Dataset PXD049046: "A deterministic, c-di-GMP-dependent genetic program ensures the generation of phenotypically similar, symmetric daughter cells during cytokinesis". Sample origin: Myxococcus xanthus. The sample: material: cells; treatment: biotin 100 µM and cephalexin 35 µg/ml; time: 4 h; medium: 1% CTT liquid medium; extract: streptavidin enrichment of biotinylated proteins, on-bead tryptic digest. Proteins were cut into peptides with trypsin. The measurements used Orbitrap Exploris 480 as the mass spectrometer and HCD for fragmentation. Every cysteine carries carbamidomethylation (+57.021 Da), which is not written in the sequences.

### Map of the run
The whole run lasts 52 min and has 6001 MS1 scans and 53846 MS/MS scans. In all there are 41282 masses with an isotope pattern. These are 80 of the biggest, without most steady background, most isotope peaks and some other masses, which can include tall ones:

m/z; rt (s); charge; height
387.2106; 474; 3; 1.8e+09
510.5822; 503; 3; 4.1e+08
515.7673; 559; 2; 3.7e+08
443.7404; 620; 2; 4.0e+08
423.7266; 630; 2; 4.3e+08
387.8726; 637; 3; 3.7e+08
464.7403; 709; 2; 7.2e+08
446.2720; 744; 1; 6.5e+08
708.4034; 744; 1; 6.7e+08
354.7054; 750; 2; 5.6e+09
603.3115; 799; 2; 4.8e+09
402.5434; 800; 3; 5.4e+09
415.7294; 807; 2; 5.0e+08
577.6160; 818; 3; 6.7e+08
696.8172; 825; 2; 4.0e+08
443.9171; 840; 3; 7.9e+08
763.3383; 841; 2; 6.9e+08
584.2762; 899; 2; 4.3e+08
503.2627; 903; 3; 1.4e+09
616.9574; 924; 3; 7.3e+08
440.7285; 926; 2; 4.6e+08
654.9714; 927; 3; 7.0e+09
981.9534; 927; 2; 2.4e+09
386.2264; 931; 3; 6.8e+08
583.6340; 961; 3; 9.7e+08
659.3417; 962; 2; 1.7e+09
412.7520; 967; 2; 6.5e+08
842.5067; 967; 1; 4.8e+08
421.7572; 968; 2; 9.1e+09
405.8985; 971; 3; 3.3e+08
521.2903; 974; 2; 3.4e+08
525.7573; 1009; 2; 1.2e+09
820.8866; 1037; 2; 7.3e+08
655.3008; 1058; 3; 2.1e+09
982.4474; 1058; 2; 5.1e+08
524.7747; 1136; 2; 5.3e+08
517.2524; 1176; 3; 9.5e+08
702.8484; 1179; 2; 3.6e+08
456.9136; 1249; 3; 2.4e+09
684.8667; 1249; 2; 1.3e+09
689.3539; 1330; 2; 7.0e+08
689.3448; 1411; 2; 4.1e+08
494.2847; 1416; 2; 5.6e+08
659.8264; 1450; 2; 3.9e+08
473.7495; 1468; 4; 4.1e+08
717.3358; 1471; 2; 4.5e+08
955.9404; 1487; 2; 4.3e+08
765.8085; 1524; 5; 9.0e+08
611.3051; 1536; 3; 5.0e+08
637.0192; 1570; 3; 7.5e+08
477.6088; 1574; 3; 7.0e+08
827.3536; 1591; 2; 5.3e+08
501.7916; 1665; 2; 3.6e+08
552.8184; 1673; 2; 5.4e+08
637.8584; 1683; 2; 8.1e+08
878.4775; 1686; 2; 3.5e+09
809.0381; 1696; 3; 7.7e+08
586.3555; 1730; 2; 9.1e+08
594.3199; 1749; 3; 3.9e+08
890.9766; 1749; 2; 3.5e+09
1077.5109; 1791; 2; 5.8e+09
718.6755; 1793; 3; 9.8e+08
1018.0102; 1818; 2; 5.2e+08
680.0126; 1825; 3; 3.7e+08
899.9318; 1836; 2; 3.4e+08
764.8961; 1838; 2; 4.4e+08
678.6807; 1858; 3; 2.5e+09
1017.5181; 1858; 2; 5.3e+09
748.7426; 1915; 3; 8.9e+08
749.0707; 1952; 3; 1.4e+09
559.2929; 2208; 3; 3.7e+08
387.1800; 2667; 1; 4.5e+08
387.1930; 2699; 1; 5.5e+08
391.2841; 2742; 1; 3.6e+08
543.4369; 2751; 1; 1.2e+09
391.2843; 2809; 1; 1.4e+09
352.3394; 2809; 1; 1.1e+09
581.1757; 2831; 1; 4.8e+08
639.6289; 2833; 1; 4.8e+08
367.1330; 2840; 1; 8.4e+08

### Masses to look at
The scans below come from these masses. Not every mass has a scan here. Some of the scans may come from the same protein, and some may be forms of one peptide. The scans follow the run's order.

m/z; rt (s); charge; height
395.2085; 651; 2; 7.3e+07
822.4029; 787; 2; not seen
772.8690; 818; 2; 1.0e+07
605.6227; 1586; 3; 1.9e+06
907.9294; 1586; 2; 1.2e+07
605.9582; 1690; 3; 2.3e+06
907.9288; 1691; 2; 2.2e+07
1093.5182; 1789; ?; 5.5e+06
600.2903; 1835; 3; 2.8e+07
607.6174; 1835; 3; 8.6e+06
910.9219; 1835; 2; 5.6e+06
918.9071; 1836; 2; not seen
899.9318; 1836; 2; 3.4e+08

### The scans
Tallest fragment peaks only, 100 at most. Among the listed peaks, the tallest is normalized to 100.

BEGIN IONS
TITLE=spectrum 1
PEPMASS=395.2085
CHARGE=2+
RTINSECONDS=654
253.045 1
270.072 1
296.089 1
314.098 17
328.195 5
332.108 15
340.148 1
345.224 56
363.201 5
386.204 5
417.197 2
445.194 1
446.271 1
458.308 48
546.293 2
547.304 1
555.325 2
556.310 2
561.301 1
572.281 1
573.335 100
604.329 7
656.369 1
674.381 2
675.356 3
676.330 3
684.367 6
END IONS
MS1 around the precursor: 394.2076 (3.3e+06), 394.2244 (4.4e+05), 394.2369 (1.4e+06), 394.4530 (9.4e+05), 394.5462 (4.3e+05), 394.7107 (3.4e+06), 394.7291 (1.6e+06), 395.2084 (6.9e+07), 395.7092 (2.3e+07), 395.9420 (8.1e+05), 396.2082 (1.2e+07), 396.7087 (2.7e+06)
Best candidate: DTDIVAR
Match confidence: 98%
Protein: diguanylate cyclase (MXAN_3705, Q1D632)
Annotated peaks:
314.098 → b(3)-18
328.195 → y(3)-17
332.108 → b(3)
345.224 → y(3)
386.204 → prec-18^2
417.197 → a(4)
445.194 → b(4)
458.308 → y(4)
555.325 → y(5)-18
556.310 → y(5)-17
573.335 → y(5)
656.369 → y(6)-18
674.381 → y(6)

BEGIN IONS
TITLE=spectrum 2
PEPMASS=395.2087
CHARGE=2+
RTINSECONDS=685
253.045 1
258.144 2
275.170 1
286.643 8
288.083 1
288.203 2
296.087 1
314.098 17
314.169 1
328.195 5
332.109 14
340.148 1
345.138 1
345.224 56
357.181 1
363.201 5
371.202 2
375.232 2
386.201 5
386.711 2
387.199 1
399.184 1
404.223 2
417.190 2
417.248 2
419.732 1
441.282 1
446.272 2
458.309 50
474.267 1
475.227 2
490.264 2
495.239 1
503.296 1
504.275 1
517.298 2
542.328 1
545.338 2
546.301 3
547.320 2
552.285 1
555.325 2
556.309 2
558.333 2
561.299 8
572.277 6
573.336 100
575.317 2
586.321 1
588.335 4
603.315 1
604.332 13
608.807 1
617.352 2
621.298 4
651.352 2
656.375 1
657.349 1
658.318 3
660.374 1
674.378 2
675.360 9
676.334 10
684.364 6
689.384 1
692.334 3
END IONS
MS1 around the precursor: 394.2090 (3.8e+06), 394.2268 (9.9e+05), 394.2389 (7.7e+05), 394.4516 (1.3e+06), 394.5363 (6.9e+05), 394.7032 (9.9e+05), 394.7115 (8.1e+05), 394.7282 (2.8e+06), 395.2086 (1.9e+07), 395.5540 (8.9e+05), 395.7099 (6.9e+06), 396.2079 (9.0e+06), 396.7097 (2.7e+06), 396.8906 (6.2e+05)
The same precursor as scan 1. The peaks in common include scan 1's b(3), y(3), y(4), y(5) and y(6).
Best candidate: DTDIVAR
Match confidence: 90%
Protein: diguanylate cyclase (MXAN_3705, Q1D632)
Annotated peaks:
314.098 → b(3)-18
328.195 → y(3)-17
332.109 → b(3)
345.224 → y(3)
386.201 → prec-18^2
441.282 → y(4)-17
458.309 → y(4)
555.325 → y(5)-18
556.309 → y(5)-17
573.336 → y(5)
656.375 → y(6)-18
674.378 → y(6)

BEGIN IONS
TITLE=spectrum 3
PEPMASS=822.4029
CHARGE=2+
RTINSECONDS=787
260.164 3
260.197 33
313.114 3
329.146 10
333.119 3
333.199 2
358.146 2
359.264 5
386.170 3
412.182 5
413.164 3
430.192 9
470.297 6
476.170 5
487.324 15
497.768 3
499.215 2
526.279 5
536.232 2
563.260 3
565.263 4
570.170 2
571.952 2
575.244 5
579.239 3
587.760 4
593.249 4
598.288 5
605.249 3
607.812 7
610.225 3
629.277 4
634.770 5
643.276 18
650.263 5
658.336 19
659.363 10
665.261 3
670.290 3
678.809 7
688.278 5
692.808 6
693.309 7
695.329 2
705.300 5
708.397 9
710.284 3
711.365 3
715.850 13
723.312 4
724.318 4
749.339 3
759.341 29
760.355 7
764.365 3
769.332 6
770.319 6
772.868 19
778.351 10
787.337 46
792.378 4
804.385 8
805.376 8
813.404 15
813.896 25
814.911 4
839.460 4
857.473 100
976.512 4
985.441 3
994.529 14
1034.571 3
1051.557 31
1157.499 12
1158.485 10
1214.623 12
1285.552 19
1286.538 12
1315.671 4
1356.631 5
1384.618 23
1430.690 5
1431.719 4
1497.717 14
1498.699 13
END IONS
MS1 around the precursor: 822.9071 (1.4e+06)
Best candidate: VNDTYGHPTGDQVLK
Match confidence: 99%
Protein: diguanylate cyclase (MXAN_3705, Q1D632)
Annotated peaks:
260.197 → y(2)
329.146 → b(3)
359.264 → y(3)
412.182 → b(4)-18
413.164 → b(4)-17
430.192 → b(4)
470.297 → y(4)-17
487.324 → y(4)
497.768 → y(9)^2
499.215 → PTGDQ internal
526.279 → y(10)^2
565.263 → a(5)
575.244 → b(5)-18
579.239 → b(11)^2
593.249 → b(5)
598.288 → PTGDQV internal
607.812 → y(11)^2
634.770 → b(12)-17^2
643.276 → b(12)^2
658.336 → y(12)^2
659.363 → y(6)
692.808 → b(13)^2
693.309 → b(13)^2 13C
715.850 → y(13)^2
749.339 → b(14)^2
759.341 → a(7)
764.365 → y(14)-17^2
769.332 → b(7)-18
770.319 → b(7)-17
772.868 → y(14)^2
787.337 → b(7)
813.404 → prec-18^2
813.896 → prec-17^2
839.460 → y(8)-18
857.473 → y(8)
976.512 → y(9)-18
985.441 → b(9)
994.529 → y(9)
1051.557 → y(10)
1157.499 → b(11)
1214.623 → y(11)
1285.552 → b(12)
1315.671 → y(12)
1384.618 → b(13)
1430.690 → y(13)
1497.717 → b(14)

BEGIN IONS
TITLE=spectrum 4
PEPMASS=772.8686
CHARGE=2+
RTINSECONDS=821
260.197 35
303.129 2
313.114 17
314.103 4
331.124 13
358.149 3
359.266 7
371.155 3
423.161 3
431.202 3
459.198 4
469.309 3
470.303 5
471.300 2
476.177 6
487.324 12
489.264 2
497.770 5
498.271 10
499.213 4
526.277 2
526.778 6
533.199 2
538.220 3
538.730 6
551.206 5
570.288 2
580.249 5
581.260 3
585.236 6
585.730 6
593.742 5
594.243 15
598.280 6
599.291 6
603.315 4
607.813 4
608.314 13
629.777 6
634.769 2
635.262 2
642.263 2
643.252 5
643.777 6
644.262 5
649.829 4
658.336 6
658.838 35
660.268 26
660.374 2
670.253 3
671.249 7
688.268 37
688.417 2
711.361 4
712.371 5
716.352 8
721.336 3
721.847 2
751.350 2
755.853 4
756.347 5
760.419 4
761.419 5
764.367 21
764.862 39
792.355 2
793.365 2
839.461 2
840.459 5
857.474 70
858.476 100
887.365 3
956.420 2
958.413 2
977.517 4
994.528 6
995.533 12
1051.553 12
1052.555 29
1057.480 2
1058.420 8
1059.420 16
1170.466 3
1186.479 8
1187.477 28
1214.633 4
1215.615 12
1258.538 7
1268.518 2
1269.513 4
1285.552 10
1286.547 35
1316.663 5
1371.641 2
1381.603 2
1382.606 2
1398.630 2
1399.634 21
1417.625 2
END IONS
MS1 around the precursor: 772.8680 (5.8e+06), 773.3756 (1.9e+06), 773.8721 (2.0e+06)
Compared with scan 3, this peptide measures about 99.07 Da lighter. Recurring here: scan 3's y(4), y(8), y(9), y(9)^2, y(10), y(10)^2, y(11)^2 and y(12)^2. Moved by the same mass, divided by the ion's charge: that scan's b(4) to 331.124 (b(3) here), b(7) to 688.268 (b(6) here), b(11) to 1058.420 (b(10) here), b(12) to 1186.479 (b(11) here), b(12)^2 to 593.742 (b(11)^2 here).
Best candidate: NDTYGHPTGDQVLK
Match confidence: 99%
Protein: diguanylate cyclase (MXAN_3705, Q1D632)
Annotated peaks:
260.197 → y(2)
303.129 → a(3)
313.114 → b(3)-18
331.124 → b(3)
358.149 → YGH internal
359.266 → y(3)
371.155 → PTGD internal
459.198 → TYGH internal
470.303 → y(4)-17
476.177 → b(4)-18
487.324 → y(4)
497.770 → y(9)^2
499.213 → PTGDQ internal
526.277 → y(10)^2
533.199 → b(5)-18
551.206 → b(5)
593.742 → b(11)^2
598.280 → PTGDQV internal
607.813 → y(11)^2
634.769 → b(12)-17^2
649.829 → y(12)-17^2
658.336 → y(12)^2
670.253 → b(6)-18
671.249 → b(6)-17
688.268 → b(6)
760.419 → y(7)
839.461 → y(8)-18
857.474 → y(8)
994.528 → y(9)
1051.553 → y(10)
1058.420 → b(10)
1186.479 → b(11)
1268.518 → b(12)-17
1269.513 → b(12)-17 13C
1285.552 → b(12)
1381.603 → b(13)-17
1382.606 → b(13)-17 13C
1398.630 → b(13)

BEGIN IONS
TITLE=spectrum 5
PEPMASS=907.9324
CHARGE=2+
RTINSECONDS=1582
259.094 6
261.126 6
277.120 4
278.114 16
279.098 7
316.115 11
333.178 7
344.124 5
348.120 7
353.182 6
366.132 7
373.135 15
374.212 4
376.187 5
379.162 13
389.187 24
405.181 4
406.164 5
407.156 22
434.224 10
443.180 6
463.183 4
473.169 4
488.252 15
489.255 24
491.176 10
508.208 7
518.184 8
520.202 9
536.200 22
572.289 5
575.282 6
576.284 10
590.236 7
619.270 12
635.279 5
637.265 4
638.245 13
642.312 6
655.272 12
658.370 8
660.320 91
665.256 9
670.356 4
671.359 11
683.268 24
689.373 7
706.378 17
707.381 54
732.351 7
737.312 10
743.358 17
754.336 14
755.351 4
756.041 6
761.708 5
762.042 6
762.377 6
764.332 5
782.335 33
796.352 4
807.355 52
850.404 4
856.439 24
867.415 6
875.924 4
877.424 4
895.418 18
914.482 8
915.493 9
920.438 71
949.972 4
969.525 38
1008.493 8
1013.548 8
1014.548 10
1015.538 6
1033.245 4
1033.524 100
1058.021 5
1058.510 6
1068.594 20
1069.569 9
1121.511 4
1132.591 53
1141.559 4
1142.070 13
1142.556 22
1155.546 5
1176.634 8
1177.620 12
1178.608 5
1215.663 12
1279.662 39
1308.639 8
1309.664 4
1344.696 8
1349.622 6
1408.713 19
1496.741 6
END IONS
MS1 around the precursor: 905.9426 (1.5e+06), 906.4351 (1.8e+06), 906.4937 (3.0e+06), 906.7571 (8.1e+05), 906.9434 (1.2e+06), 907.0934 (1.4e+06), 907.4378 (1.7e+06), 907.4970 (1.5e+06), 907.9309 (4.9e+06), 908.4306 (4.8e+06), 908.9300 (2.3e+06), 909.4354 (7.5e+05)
Best candidate: YGGEEFVIIM(+15.99)PETDAK
Match confidence: 99%
Protein: diguanylate cyclase (MXAN_3705, Q1D632)
Annotated peaks:
259.094 → EE internal
261.126 → IM(+15.99) internal
277.120 → EF internal
278.114 → b(3)
316.115 → GEE internal
333.178 → y(3)
373.135 → GGEE internal
374.212 → IIM(+15.99) internal
376.187 → EFV internal
379.162 → a(4)
406.164 → EEF internal
407.156 → b(4)
434.224 → y(4)
443.180 → PETD internal
463.183 → GEEF internal
518.184 → b(5)-18
536.200 → b(5)
642.312 → y(6)-18
655.272 → a(6)
660.320 → y(6)
665.256 → b(6)-18
683.268 → b(6)
743.358 → y(7)-64
754.336 → a(7)
764.332 → b(7)-18
782.335 → b(7)
807.355 → y(7)
856.439 → y(8)-64
875.924 → prec-64^2
895.418 → b(8)
920.438 → y(8)
969.525 → y(9)-64
1033.524 → y(9)
1068.594 → y(10)-64
1132.591 → y(10)
1155.546 → b(10)
1215.663 → y(11)-64
1279.662 → y(11)
1344.696 → y(12)-64
1408.713 → y(12)

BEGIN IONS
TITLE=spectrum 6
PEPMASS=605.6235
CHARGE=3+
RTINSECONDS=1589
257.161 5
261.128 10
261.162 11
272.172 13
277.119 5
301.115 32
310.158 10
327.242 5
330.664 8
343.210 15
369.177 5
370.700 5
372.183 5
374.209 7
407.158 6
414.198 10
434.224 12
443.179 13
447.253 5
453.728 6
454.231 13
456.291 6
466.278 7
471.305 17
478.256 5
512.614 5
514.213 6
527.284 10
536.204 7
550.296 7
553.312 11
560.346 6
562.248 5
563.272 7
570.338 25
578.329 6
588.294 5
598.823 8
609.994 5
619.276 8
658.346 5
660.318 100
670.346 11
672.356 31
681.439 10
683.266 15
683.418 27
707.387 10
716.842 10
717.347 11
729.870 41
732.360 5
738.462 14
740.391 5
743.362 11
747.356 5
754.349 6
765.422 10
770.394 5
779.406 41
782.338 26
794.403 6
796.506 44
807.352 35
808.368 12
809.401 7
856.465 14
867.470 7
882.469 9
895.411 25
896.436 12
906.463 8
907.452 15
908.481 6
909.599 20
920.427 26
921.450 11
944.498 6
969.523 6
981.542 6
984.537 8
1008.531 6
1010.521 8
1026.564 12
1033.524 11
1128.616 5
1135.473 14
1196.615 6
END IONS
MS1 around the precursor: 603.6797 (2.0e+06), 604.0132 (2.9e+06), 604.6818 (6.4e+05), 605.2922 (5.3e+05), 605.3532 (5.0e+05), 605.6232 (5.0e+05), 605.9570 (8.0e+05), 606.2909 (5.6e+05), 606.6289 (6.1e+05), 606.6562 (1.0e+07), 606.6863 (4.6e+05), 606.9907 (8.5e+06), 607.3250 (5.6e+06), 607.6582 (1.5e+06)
The same neutral mass as scan 5, in a different charge state and at about the same time. The peaks in common include that scan's b(6), b(7), b(8), y(4), y(6), y(7), y(8) and y(9).
Best candidate: YGGEEFVIIM(+15.99)PETDAK
Match confidence: 99%
Protein: diguanylate cyclase (MXAN_3705, Q1D632)
Annotated peaks:
330.664 → y(6)^2
374.209 → IIM(+15.99) internal
407.158 → b(4)
434.224 → y(4)
443.179 → PETD internal
514.213 → PETDA internal
536.204 → b(5)
563.272 → y(5)
660.318 → y(6)
683.266 → b(6)
743.362 → y(7)-64
782.338 → b(7)
807.352 → y(7)
895.411 → b(8)
920.427 → y(8)
969.523 → y(9)-64
1033.524 → y(9)

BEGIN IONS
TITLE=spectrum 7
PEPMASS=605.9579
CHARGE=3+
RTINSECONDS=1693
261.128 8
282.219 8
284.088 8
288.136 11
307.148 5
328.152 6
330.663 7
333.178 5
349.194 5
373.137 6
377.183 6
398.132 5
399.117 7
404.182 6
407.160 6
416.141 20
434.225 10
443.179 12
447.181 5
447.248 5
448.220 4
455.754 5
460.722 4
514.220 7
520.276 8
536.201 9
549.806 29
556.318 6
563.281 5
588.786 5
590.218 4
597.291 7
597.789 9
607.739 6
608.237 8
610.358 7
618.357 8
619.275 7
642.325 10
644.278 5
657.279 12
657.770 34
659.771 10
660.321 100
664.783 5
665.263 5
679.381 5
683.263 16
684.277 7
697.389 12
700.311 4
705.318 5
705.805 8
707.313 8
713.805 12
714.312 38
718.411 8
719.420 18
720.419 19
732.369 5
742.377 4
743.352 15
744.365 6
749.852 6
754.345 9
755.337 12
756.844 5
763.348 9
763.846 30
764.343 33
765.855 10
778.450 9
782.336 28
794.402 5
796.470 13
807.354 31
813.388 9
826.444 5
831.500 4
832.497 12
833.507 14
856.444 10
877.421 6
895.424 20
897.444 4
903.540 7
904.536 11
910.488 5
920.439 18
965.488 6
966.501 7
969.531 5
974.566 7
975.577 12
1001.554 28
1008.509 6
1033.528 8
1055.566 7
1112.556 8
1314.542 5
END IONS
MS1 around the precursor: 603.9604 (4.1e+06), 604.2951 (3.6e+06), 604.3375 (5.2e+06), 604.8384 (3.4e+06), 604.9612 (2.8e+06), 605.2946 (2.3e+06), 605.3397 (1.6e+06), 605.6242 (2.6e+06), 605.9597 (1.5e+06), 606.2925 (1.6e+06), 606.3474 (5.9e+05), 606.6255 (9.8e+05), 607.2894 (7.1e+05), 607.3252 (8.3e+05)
Best candidate: YGGEEFVIIM(+15.99)PETDAK as its M+1 isotope
Match confidence: 99%
Protein: diguanylate cyclase (MXAN_3705, Q1D632)
Annotated peaks:
328.152 → PET internal
330.663 → y(6)^2
333.178 → y(3)
373.137 → GGEE internal
404.182 → y(7)^2
407.160 → b(4)
434.225 → y(4)
443.179 → PETD internal
460.722 → y(8)^2
536.201 → b(5)
660.321 → y(6)
665.263 → b(6)-18
683.263 → b(6)
754.345 → a(7)
782.336 → b(7)
807.354 → y(7)
856.444 → y(8)-64
877.421 → b(8)-18
895.424 → b(8)
920.439 → y(8)
969.531 → y(9)-64
1008.509 → b(9)
1033.528 → y(9)

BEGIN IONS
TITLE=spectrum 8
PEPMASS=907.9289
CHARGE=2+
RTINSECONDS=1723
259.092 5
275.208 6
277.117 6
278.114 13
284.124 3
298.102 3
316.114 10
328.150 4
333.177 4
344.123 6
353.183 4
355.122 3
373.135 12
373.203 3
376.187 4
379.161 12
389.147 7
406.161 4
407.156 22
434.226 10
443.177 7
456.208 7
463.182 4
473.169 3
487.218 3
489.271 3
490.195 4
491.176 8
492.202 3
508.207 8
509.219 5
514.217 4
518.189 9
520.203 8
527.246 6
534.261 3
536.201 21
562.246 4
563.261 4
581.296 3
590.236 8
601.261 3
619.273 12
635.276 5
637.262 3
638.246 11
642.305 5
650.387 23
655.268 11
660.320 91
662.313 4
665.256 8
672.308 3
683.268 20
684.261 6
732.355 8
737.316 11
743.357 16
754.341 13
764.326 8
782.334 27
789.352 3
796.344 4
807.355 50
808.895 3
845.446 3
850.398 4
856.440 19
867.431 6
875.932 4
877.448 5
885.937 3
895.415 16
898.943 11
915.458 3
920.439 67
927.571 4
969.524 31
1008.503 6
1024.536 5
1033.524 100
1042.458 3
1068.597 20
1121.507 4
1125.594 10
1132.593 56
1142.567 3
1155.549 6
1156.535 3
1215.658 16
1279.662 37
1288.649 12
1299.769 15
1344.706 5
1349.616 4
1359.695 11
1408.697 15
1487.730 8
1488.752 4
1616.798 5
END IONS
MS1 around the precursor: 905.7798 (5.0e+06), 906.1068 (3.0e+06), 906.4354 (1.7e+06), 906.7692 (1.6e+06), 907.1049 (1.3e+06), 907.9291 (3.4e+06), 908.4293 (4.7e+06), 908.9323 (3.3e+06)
Same neutral mass as scan 6, in a different charge state, but 2 min later. The peaks in common include that scan's b(6), b(7), b(8), y(4), y(6), y(7), y(8) and y(9).
Best candidate: YGGEEFVIIM(+15.99)PETDAK
Match confidence: 99%
Protein: diguanylate cyclase (MXAN_3705, Q1D632)
Annotated peaks:
259.092 → EE internal
277.117 → EF internal
278.114 → b(3)
298.102 → GEE-18 internal
316.114 → GEE internal
328.150 → PET internal
333.177 → y(3)
373.135 → GGEE internal
376.187 → EFV internal
379.161 → a(4)
389.147 → b(4)-18
406.161 → EEF internal
407.156 → b(4)
434.226 → y(4)
443.177 → PETD internal
463.182 → GEEF internal
489.271 → EFVI internal
508.207 → a(5)
514.217 → PETDA internal
518.189 → b(5)-18
536.201 → b(5)
642.305 → y(6)-18
655.268 → a(6)
660.320 → y(6)
665.256 → b(6)-18
683.268 → b(6)
743.357 → y(7)-64
754.341 → a(7)
764.326 → b(7)-18
782.334 → b(7)
789.352 → y(7)-18
807.355 → y(7)
856.440 → y(8)-64
867.431 → a(8)
875.932 → prec-64^2
895.415 → b(8)
920.439 → y(8)
969.524 → y(9)-64
1008.503 → b(9)
1033.524 → y(9)
1068.597 → y(10)-64
1132.593 → y(10)
1155.549 → b(10)
1215.658 → y(11)-64
1279.662 → y(11)
1344.706 → y(12)-64
1408.697 → y(12)

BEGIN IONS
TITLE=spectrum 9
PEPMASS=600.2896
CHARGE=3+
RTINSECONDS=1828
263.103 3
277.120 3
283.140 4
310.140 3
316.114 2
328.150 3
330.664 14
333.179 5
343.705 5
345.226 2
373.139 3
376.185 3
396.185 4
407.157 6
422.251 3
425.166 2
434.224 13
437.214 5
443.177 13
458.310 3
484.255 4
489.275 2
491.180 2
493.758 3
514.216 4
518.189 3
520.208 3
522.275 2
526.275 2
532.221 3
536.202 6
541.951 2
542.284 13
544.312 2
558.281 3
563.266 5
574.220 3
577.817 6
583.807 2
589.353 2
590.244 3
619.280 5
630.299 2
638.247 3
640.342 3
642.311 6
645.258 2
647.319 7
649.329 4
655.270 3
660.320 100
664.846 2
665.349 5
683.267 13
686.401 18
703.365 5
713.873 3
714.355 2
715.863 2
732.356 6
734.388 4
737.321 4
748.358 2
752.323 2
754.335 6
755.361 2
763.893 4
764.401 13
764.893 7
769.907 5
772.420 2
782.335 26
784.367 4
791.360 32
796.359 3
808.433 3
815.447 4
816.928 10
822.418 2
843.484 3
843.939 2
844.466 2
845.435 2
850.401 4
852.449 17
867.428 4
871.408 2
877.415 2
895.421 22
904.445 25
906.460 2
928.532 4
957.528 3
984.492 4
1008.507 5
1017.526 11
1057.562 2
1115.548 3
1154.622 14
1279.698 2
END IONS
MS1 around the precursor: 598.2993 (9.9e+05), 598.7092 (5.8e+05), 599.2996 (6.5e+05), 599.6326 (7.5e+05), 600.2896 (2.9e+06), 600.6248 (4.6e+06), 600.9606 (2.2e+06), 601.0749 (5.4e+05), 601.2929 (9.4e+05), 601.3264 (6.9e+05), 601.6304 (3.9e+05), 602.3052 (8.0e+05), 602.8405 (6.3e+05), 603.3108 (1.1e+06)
Compared with scan 8, the neutral mass is about 16.00 Da lighter. Recurring here: that scan's b(5), b(6), b(7), b(8), b(9), y(3), y(4) and y(6). Moved by the same mass: scan 8's y(7) to 791.360, y(8) to 904.445, y(9) to 1017.526.
Best candidate: YGGEEFVIIMPETDAK
Match confidence: 99%
Protein: diguanylate cyclase (MXAN_3705, Q1D632)
Annotated peaks:
277.120 → EF internal
310.140 → PET-18 internal
316.114 → GEE internal
328.150 → PET internal
330.664 → y(6)^2
333.179 → y(3)
376.185 → EFV internal
396.185 → y(7)^2
407.157 → b(4)
434.224 → y(4)
443.177 → PETD internal
489.275 → EFVI internal
514.216 → PETDA internal
518.189 → b(5)-18
536.202 → b(5)
563.266 → y(5)
642.311 → y(6)-18
655.270 → a(6)
660.320 → y(6)
683.267 → b(6)
782.335 → b(7)
791.360 → y(7)
867.428 → a(8)
877.415 → b(8)-18
895.421 → b(8)
904.445 → y(8)
1008.507 → b(9)
1017.526 → y(9)
Further peaks fit a co-eluting peptide: FDAGIAEIISHYPPDR (3+, m/z 600.97): b(2) 263.103, y(4) 484.255, y(5) 647.319, y(7) 871.408, y(8) 984.492

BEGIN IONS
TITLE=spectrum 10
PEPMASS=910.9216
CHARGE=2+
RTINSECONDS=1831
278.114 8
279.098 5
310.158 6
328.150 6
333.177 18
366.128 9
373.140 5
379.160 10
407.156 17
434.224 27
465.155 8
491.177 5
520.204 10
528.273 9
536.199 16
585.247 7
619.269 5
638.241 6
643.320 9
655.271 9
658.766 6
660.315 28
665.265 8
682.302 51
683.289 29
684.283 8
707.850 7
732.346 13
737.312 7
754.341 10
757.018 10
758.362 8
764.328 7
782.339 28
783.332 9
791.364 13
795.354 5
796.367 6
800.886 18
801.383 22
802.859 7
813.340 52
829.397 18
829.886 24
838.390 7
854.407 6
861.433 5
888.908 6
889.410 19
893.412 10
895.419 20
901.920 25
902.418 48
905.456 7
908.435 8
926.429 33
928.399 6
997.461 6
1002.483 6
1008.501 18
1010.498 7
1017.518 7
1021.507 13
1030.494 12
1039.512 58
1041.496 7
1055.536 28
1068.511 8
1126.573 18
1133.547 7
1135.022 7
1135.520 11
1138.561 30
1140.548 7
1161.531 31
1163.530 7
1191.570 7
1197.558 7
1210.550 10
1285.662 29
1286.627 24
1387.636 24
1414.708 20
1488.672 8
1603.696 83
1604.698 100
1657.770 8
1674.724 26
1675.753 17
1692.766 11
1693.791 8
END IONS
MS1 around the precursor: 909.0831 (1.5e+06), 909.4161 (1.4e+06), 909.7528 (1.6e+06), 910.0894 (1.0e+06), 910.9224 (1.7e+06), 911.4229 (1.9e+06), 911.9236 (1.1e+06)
Compared with scan 9, this peptide measures about 21.98 Da heavier. Recurring here: scan 9's b(4), b(5), b(7), b(8), b(9), y(3) and y(4). Shifted by that mass: scan 9's y(5) to 585.247, y(6) to 682.302, y(7) to 813.340, y(8) to 926.429, y(9) to 1039.512.
Best candidate: YGGEEFVIIMPETDAK and a sodium ion in place of a proton (+21.982 Da), position not fixed by the fragments
Match confidence: 90%
Protein: diguanylate cyclase (MXAN_3705, Q1D632)
Annotated peaks:
278.114 → b(3)
333.177 → y(3)
379.160 → a(4)
407.156 → b(4)
434.224 → y(4)
536.199 → b(5)
585.247 → y(5)
643.320 → y(11)^2
665.265 → b(6)-18
682.302 → y(6)
707.850 → y(12)^2
754.341 → a(7)
764.328 → b(7)-18
782.339 → b(7)
800.886 → y(14)^2
801.383 → y(14)^2 13C
813.340 → y(7)
829.397 → y(15)^2
895.419 → b(8)
901.920 → prec-18^2
902.418 → prec-17^2
926.429 → y(8)
1008.501 → b(9)
1021.507 → y(9)-18
1039.512 → y(9)
1138.561 → y(10)
1285.662 → y(11)
1387.636 → b(12)
1414.708 → y(12)
1488.672 → b(13)
1603.696 → b(14)
1604.698 → b(14) 13C
1657.770 → y(15)
1674.724 → b(15)

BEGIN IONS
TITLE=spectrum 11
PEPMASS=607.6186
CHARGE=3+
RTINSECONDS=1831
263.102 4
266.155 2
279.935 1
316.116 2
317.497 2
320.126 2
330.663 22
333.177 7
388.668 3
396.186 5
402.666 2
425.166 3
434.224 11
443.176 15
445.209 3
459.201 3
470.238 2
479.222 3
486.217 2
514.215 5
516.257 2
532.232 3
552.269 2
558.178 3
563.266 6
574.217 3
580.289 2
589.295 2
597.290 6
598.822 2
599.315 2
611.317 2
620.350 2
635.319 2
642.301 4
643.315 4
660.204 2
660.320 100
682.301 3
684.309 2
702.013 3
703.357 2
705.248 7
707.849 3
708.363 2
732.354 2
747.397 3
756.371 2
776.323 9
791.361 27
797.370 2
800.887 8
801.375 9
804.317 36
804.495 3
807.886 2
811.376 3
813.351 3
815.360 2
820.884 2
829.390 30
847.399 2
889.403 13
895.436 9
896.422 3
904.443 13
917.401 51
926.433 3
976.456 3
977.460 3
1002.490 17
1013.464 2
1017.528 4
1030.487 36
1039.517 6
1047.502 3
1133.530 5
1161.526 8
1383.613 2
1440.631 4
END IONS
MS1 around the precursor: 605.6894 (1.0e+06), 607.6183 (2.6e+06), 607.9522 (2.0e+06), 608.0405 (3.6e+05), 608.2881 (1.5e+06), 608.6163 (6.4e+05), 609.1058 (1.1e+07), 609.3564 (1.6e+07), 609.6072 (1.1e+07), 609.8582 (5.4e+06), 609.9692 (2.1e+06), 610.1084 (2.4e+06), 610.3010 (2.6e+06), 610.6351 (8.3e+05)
The same neutral mass as scan 10, in a different charge state and at about the same time. A modification may sit on another residue here, which would move the fragments between the two sites. Shared peaks include that scan's y(3), y(4), y(12)^2, y(14)^2 and y(15)^2.
Best candidate: YGGEEFVIIMPETDAK plus a sodium ion in place of a proton (+21.982 Da), site not determined
Match confidence: 90%
Protein: diguanylate cyclase (MXAN_3705, Q1D632)
Annotated peaks:
330.663 → y(6)^2
333.177 → y(3)
396.186 → y(7)^2
434.224 → y(4)
443.176 → PETD internal
514.215 → PETDA internal
558.178 → b(5)
563.266 → y(5)
660.320 → y(6)
705.248 → b(6)
707.849 → y(12)^2
776.323 → a(7)
791.361 → y(7)
800.887 → y(14)^2
804.317 → b(7)
820.884 → y(15)-17^2
829.390 → y(15)^2
889.403 → a(8)
904.443 → y(8)
917.401 → b(8)
1002.490 → a(9)
1017.528 → y(9)
1030.487 → b(9)
1133.530 → a(10)
1161.526 → b(10)

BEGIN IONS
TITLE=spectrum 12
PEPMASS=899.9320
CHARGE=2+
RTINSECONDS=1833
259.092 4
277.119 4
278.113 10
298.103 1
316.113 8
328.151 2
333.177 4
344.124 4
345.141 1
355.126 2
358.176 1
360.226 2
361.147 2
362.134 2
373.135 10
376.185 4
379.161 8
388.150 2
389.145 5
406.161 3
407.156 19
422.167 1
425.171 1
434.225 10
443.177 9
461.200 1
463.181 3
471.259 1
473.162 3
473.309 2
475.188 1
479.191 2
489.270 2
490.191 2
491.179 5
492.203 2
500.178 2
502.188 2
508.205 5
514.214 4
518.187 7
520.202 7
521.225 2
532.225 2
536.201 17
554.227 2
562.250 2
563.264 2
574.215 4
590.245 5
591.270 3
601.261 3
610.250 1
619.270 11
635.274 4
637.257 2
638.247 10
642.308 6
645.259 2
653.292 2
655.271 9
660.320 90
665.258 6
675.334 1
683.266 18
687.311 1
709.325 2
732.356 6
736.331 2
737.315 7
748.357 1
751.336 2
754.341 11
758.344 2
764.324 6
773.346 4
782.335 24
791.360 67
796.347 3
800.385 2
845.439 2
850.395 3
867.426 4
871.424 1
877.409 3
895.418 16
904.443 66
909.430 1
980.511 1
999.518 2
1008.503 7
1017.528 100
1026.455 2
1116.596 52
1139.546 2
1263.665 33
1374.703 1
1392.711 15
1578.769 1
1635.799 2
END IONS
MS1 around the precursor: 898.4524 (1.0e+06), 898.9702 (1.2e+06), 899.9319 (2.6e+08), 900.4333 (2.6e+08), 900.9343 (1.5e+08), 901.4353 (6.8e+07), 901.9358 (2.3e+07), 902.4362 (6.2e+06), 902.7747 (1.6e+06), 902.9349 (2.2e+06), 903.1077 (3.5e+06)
Same neutral mass as scan 9, in a different charge state and at about the same time. The peaks in common include that scan's b(9), y(3), y(4), y(5), y(6), y(7), y(8) and y(9).
Best candidate: YGGEEFVIIMPETDAK
Match confidence: 99%
Protein: diguanylate cyclase (MXAN_3705, Q1D632)
Annotated peaks:
259.092 → EE internal
277.119 → EF internal
278.113 → b(3)
298.103 → GEE-18 internal
316.113 → GEE internal
328.151 → PET internal
333.177 → y(3)
358.176 → EFV-18 internal
360.226 → FVI internal
373.135 → GGEE internal
376.185 → EFV internal
379.161 → a(4)
388.150 → EEF-18 internal
389.145 → b(4)-18
406.161 → EEF internal
407.156 → b(4)
434.225 → y(4)
443.177 → PETD internal
463.181 → GEEF internal
473.309 → FVII internal
489.270 → EFVI internal
508.205 → a(5)
514.214 → PETDA internal
518.187 → b(5)-18
536.201 → b(5)
563.264 → y(5)
642.308 → y(6)-18
655.271 → a(6)
660.320 → y(6)
665.258 → b(6)-18
683.266 → b(6)
754.341 → a(7)
764.324 → b(7)-18
773.346 → y(7)-18
782.335 → b(7)
791.360 → y(7)
867.426 → a(8)
877.409 → b(8)-18
895.418 → b(8)
904.443 → y(8)
980.511 → a(9)
999.518 → y(9)-18
1008.503 → b(9)
1017.528 → y(9)
1116.596 → y(10)
1139.546 → b(10)
1263.665 → y(11)
1374.703 → y(12)-18
1392.711 → y(12)
1578.769 → y(14)
1635.799 → y(15)

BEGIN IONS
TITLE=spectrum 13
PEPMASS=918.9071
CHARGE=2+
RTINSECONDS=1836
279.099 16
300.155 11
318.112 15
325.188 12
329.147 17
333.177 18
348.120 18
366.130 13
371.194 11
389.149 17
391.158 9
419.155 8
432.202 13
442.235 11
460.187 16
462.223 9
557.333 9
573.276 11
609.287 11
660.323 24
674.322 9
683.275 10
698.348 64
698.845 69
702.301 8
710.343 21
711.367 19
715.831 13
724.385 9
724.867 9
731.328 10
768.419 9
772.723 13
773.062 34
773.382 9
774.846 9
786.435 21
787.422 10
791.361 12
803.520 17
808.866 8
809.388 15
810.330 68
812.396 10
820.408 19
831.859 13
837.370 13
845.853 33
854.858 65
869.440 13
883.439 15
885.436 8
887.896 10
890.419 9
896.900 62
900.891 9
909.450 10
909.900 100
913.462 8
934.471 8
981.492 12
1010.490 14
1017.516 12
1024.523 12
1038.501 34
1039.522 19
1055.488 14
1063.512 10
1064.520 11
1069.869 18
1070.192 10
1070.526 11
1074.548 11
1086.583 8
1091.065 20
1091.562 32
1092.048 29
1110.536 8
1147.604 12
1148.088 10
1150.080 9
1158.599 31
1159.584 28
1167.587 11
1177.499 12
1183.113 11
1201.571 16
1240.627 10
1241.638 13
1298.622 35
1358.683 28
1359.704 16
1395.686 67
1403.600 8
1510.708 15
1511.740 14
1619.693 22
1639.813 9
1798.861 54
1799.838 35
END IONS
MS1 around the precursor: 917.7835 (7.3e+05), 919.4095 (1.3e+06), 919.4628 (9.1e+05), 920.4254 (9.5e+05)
Best candidate: YGGEEFVIIMPETDAK with a calcium ion in place of two protons (+37.947 Da); the site is not settled
Match confidence: 40%
Protein: diguanylate cyclase (MXAN_3705, Q1D632), if the peptide is right
Annotated peaks:
333.177 → y(3)
389.149 → b(4)-18
660.323 → y(6)
715.831 → y(12)^2
791.361 → y(7)
808.866 → y(14)^2
837.370 → y(15)^2
909.900 → prec-18^2
1017.516 → y(9)
1177.499 → b(10)
1403.600 → b(12)
1619.693 → b(14)

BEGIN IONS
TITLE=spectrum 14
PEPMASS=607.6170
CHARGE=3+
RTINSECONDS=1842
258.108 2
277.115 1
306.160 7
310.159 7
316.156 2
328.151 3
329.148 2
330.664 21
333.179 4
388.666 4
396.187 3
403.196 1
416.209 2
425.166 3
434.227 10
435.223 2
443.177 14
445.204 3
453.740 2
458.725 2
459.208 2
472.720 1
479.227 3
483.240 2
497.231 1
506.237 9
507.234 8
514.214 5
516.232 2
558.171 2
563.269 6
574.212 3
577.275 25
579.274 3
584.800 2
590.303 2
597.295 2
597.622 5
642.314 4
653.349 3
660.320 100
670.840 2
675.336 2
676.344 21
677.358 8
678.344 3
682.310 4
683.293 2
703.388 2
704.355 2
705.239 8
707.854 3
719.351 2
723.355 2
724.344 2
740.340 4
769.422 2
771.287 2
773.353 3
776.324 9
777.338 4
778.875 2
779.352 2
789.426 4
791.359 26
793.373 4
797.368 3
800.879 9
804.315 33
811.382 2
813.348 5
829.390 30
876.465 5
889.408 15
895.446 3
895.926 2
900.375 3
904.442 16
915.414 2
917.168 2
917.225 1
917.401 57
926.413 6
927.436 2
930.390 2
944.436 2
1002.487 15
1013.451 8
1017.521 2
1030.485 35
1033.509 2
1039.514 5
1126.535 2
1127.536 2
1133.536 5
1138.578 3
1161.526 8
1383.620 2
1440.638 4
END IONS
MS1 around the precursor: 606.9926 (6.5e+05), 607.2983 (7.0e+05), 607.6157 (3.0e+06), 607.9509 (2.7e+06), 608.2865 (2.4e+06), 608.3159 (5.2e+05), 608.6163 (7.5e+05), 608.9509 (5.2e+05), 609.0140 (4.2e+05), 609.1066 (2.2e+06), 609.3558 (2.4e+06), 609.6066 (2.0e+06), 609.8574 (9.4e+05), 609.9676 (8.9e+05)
The same neutral mass as scan 10, in a different charge state and at about the same time. A modification may sit on another residue here, which would move the fragments between the two sites. Shared peaks include that scan's y(3), y(4), y(12)^2, y(14)^2 and y(15)^2.
Best candidate: YGGEEFVIIMPETDAK plus a sodium ion in place of a proton (+21.982 Da), site not determined
Match confidence: 90%
Protein: diguanylate cyclase (MXAN_3705, Q1D632)
Annotated peaks:
328.151 → PET internal
330.664 → y(6)^2
333.179 → y(3)
396.187 → y(7)^2
416.209 → y(4)-18
434.227 → y(4)
443.177 → PETD internal
514.214 → PETDA internal
563.269 → y(5)
642.314 → y(6)-18
660.320 → y(6)
705.239 → b(6)
707.854 → y(12)^2
773.353 → y(7)-18
776.324 → a(7)
791.359 → y(7)
800.879 → y(14)^2
804.315 → b(7)
829.390 → y(15)^2
889.408 → a(8)
904.442 → y(8)
917.401 → b(8)
1002.487 → a(9)
1017.521 → y(9)
1030.485 → b(9)
1133.536 → a(10)
1161.526 → b(10)

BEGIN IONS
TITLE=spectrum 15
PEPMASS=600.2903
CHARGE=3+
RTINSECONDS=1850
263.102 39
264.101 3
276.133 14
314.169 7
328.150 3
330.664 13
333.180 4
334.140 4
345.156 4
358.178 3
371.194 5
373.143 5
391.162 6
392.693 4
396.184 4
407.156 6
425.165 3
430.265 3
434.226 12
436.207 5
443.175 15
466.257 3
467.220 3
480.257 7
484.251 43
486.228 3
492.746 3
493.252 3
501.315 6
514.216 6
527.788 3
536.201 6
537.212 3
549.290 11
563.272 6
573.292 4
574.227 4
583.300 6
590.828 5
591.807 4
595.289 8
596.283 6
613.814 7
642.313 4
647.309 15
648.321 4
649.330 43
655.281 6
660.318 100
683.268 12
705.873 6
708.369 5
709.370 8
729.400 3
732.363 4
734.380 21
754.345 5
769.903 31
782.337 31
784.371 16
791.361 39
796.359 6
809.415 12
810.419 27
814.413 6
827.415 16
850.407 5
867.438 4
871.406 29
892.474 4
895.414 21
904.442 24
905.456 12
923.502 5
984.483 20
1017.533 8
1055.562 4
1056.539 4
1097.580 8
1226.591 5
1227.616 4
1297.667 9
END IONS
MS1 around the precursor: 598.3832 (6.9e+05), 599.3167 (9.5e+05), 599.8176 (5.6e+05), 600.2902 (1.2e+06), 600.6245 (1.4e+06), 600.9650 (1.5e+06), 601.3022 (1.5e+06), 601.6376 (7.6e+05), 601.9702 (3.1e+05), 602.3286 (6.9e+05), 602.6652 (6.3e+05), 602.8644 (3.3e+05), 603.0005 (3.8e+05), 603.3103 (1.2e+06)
Same neutral mass as scan 12, at another charge and at about the same time. Recurring here: that scan's b(8), y(3), y(4), y(5), y(6), y(7), y(8) and y(9).
Best candidate: YGGEEFVIIMPETDAK
Match confidence: 99%
Protein: diguanylate cyclase (MXAN_3705, Q1D632)
Annotated peaks:
328.150 → PET internal
330.664 → y(6)^2
333.180 → y(3)
396.184 → y(7)^2
407.156 → b(4)
434.226 → y(4)
443.175 → PETD internal
514.216 → PETDA internal
536.201 → b(5)
563.272 → y(5)
642.313 → y(6)-18
660.318 → y(6)
683.268 → b(6)
754.345 → a(7)
782.337 → b(7)
791.361 → y(7)
895.414 → b(8)
904.442 → y(8)
1017.533 → y(9)
Further peaks fit a co-eluting peptide: FDAGIAEIISHYPPDR (3+, m/z 600.97): b(2) 263.102, b(3) 334.140, b(4) 391.162, y(4) 484.251, y(6) 784.371, y(7) 871.406, y(9) 1097.580

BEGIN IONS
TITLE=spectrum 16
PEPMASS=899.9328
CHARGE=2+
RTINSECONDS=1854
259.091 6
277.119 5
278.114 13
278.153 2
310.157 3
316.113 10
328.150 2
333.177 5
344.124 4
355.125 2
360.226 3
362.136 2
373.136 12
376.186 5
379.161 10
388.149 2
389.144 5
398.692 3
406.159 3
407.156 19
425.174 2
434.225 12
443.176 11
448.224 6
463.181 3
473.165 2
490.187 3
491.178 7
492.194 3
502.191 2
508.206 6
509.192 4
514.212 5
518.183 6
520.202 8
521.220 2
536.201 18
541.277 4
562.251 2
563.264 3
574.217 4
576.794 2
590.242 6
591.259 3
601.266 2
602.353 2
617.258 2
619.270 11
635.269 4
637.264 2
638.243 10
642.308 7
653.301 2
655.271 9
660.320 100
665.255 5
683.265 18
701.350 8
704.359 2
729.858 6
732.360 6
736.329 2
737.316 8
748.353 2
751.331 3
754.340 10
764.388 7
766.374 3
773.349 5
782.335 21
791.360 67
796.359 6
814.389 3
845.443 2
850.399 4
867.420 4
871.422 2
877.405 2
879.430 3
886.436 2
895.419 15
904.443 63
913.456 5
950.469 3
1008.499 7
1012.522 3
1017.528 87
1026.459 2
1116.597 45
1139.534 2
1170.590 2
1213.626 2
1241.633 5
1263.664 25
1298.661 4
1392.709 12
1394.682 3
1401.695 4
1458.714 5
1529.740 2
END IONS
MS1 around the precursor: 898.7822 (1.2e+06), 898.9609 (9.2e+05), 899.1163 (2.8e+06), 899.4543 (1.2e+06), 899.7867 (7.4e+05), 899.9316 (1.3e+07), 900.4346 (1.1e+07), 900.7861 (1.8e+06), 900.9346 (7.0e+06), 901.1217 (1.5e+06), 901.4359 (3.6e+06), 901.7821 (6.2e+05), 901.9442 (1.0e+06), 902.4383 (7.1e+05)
Same precursor as scan 12 and at about the same time. The peaks in common include that scan's y(5), y(6), y(7), y(8), y(9), y(10), y(11) and y(12).
Best candidate: YGGEEFVIIMPETDAK
Match confidence: 99%
Protein: diguanylate cyclase (MXAN_3705, Q1D632)
Annotated peaks:
259.091 → EE internal
277.119 → EF internal
278.114 → b(3)
316.113 → GEE internal
328.150 → PET internal
333.177 → y(3)
360.226 → FVI internal
373.136 → GGEE internal
376.186 → EFV internal
379.161 → a(4)
388.149 → EEF-18 internal
389.144 → b(4)-18
406.159 → EEF internal
407.156 → b(4)
434.225 → y(4)
443.176 → PETD internal
463.181 → GEEF internal
508.206 → a(5)
514.212 → PETDA internal
518.183 → b(5)-18
536.201 → b(5)
563.264 → y(5)
642.308 → y(6)-18
655.271 → a(6)
660.320 → y(6)
665.255 → b(6)-18
683.265 → b(6)
754.340 → a(7)
773.349 → y(7)-18
782.335 → b(7)
791.360 → y(7)
867.420 → a(8)
877.405 → b(8)-18
886.436 → y(8)-18
895.419 → b(8)
904.443 → y(8)
1008.499 → b(9)
1017.528 → y(9)
1116.597 → y(10)
1139.534 → b(10)
1263.664 → y(11)
1392.709 → y(12)

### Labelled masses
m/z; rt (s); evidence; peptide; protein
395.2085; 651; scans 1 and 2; DTDIVAR; diguanylate cyclase (Q1D632)
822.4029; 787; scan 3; VNDTYGHPTGDQVLK; diguanylate cyclase (Q1D632)
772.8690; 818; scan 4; NDTYGHPTGDQVLK; diguanylate cyclase (Q1D632)
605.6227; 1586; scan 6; YGGEEFVIIM(+15.99)PETDAK; diguanylate cyclase (Q1D632)
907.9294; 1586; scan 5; YGGEEFVIIM(+15.99)PETDAK; diguanylate cyclase (Q1D632)
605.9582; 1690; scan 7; YGGEEFVIIM(+15.99)PETDAK as its M+1 isotope; diguanylate cyclase (Q1D632)
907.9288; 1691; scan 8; YGGEEFVIIM(+15.99)PETDAK; diguanylate cyclase (Q1D632)
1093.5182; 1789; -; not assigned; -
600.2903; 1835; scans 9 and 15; YGGEEFVIIMPETDAK; diguanylate cyclase (Q1D632)
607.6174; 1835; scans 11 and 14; YGGEEFVIIMPETDAK with a sodium ion in place of a proton (+21.982 Da) (unlocalised); diguanylate cyclase (Q1D632)
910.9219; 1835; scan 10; YGGEEFVIIMPETDAK plus a sodium ion in place of a proton (+21.982 Da), site not determined; diguanylate cyclase (Q1D632)
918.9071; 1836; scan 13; YGGEEFVIIMPETDAK, carrying a calcium ion in place of two protons (+37.947 Da) at an undetermined site (only a guess); diguanylate cyclase (Q1D632), if the peptide is right
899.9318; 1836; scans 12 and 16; YGGEEFVIIMPETDAK; diguanylate cyclase (Q1D632)

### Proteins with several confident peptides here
- Scans 1, 2, 3, 4, 5, 6, 7, 8, 9, 10, 11, 12, 14, 15 and 16: 4 peptides of diguanylate cyclase (MXAN_3705, Q1D632). These scans cover residues 578-592 and 604-626 of its 710 residues. Scan 13 may belong here too.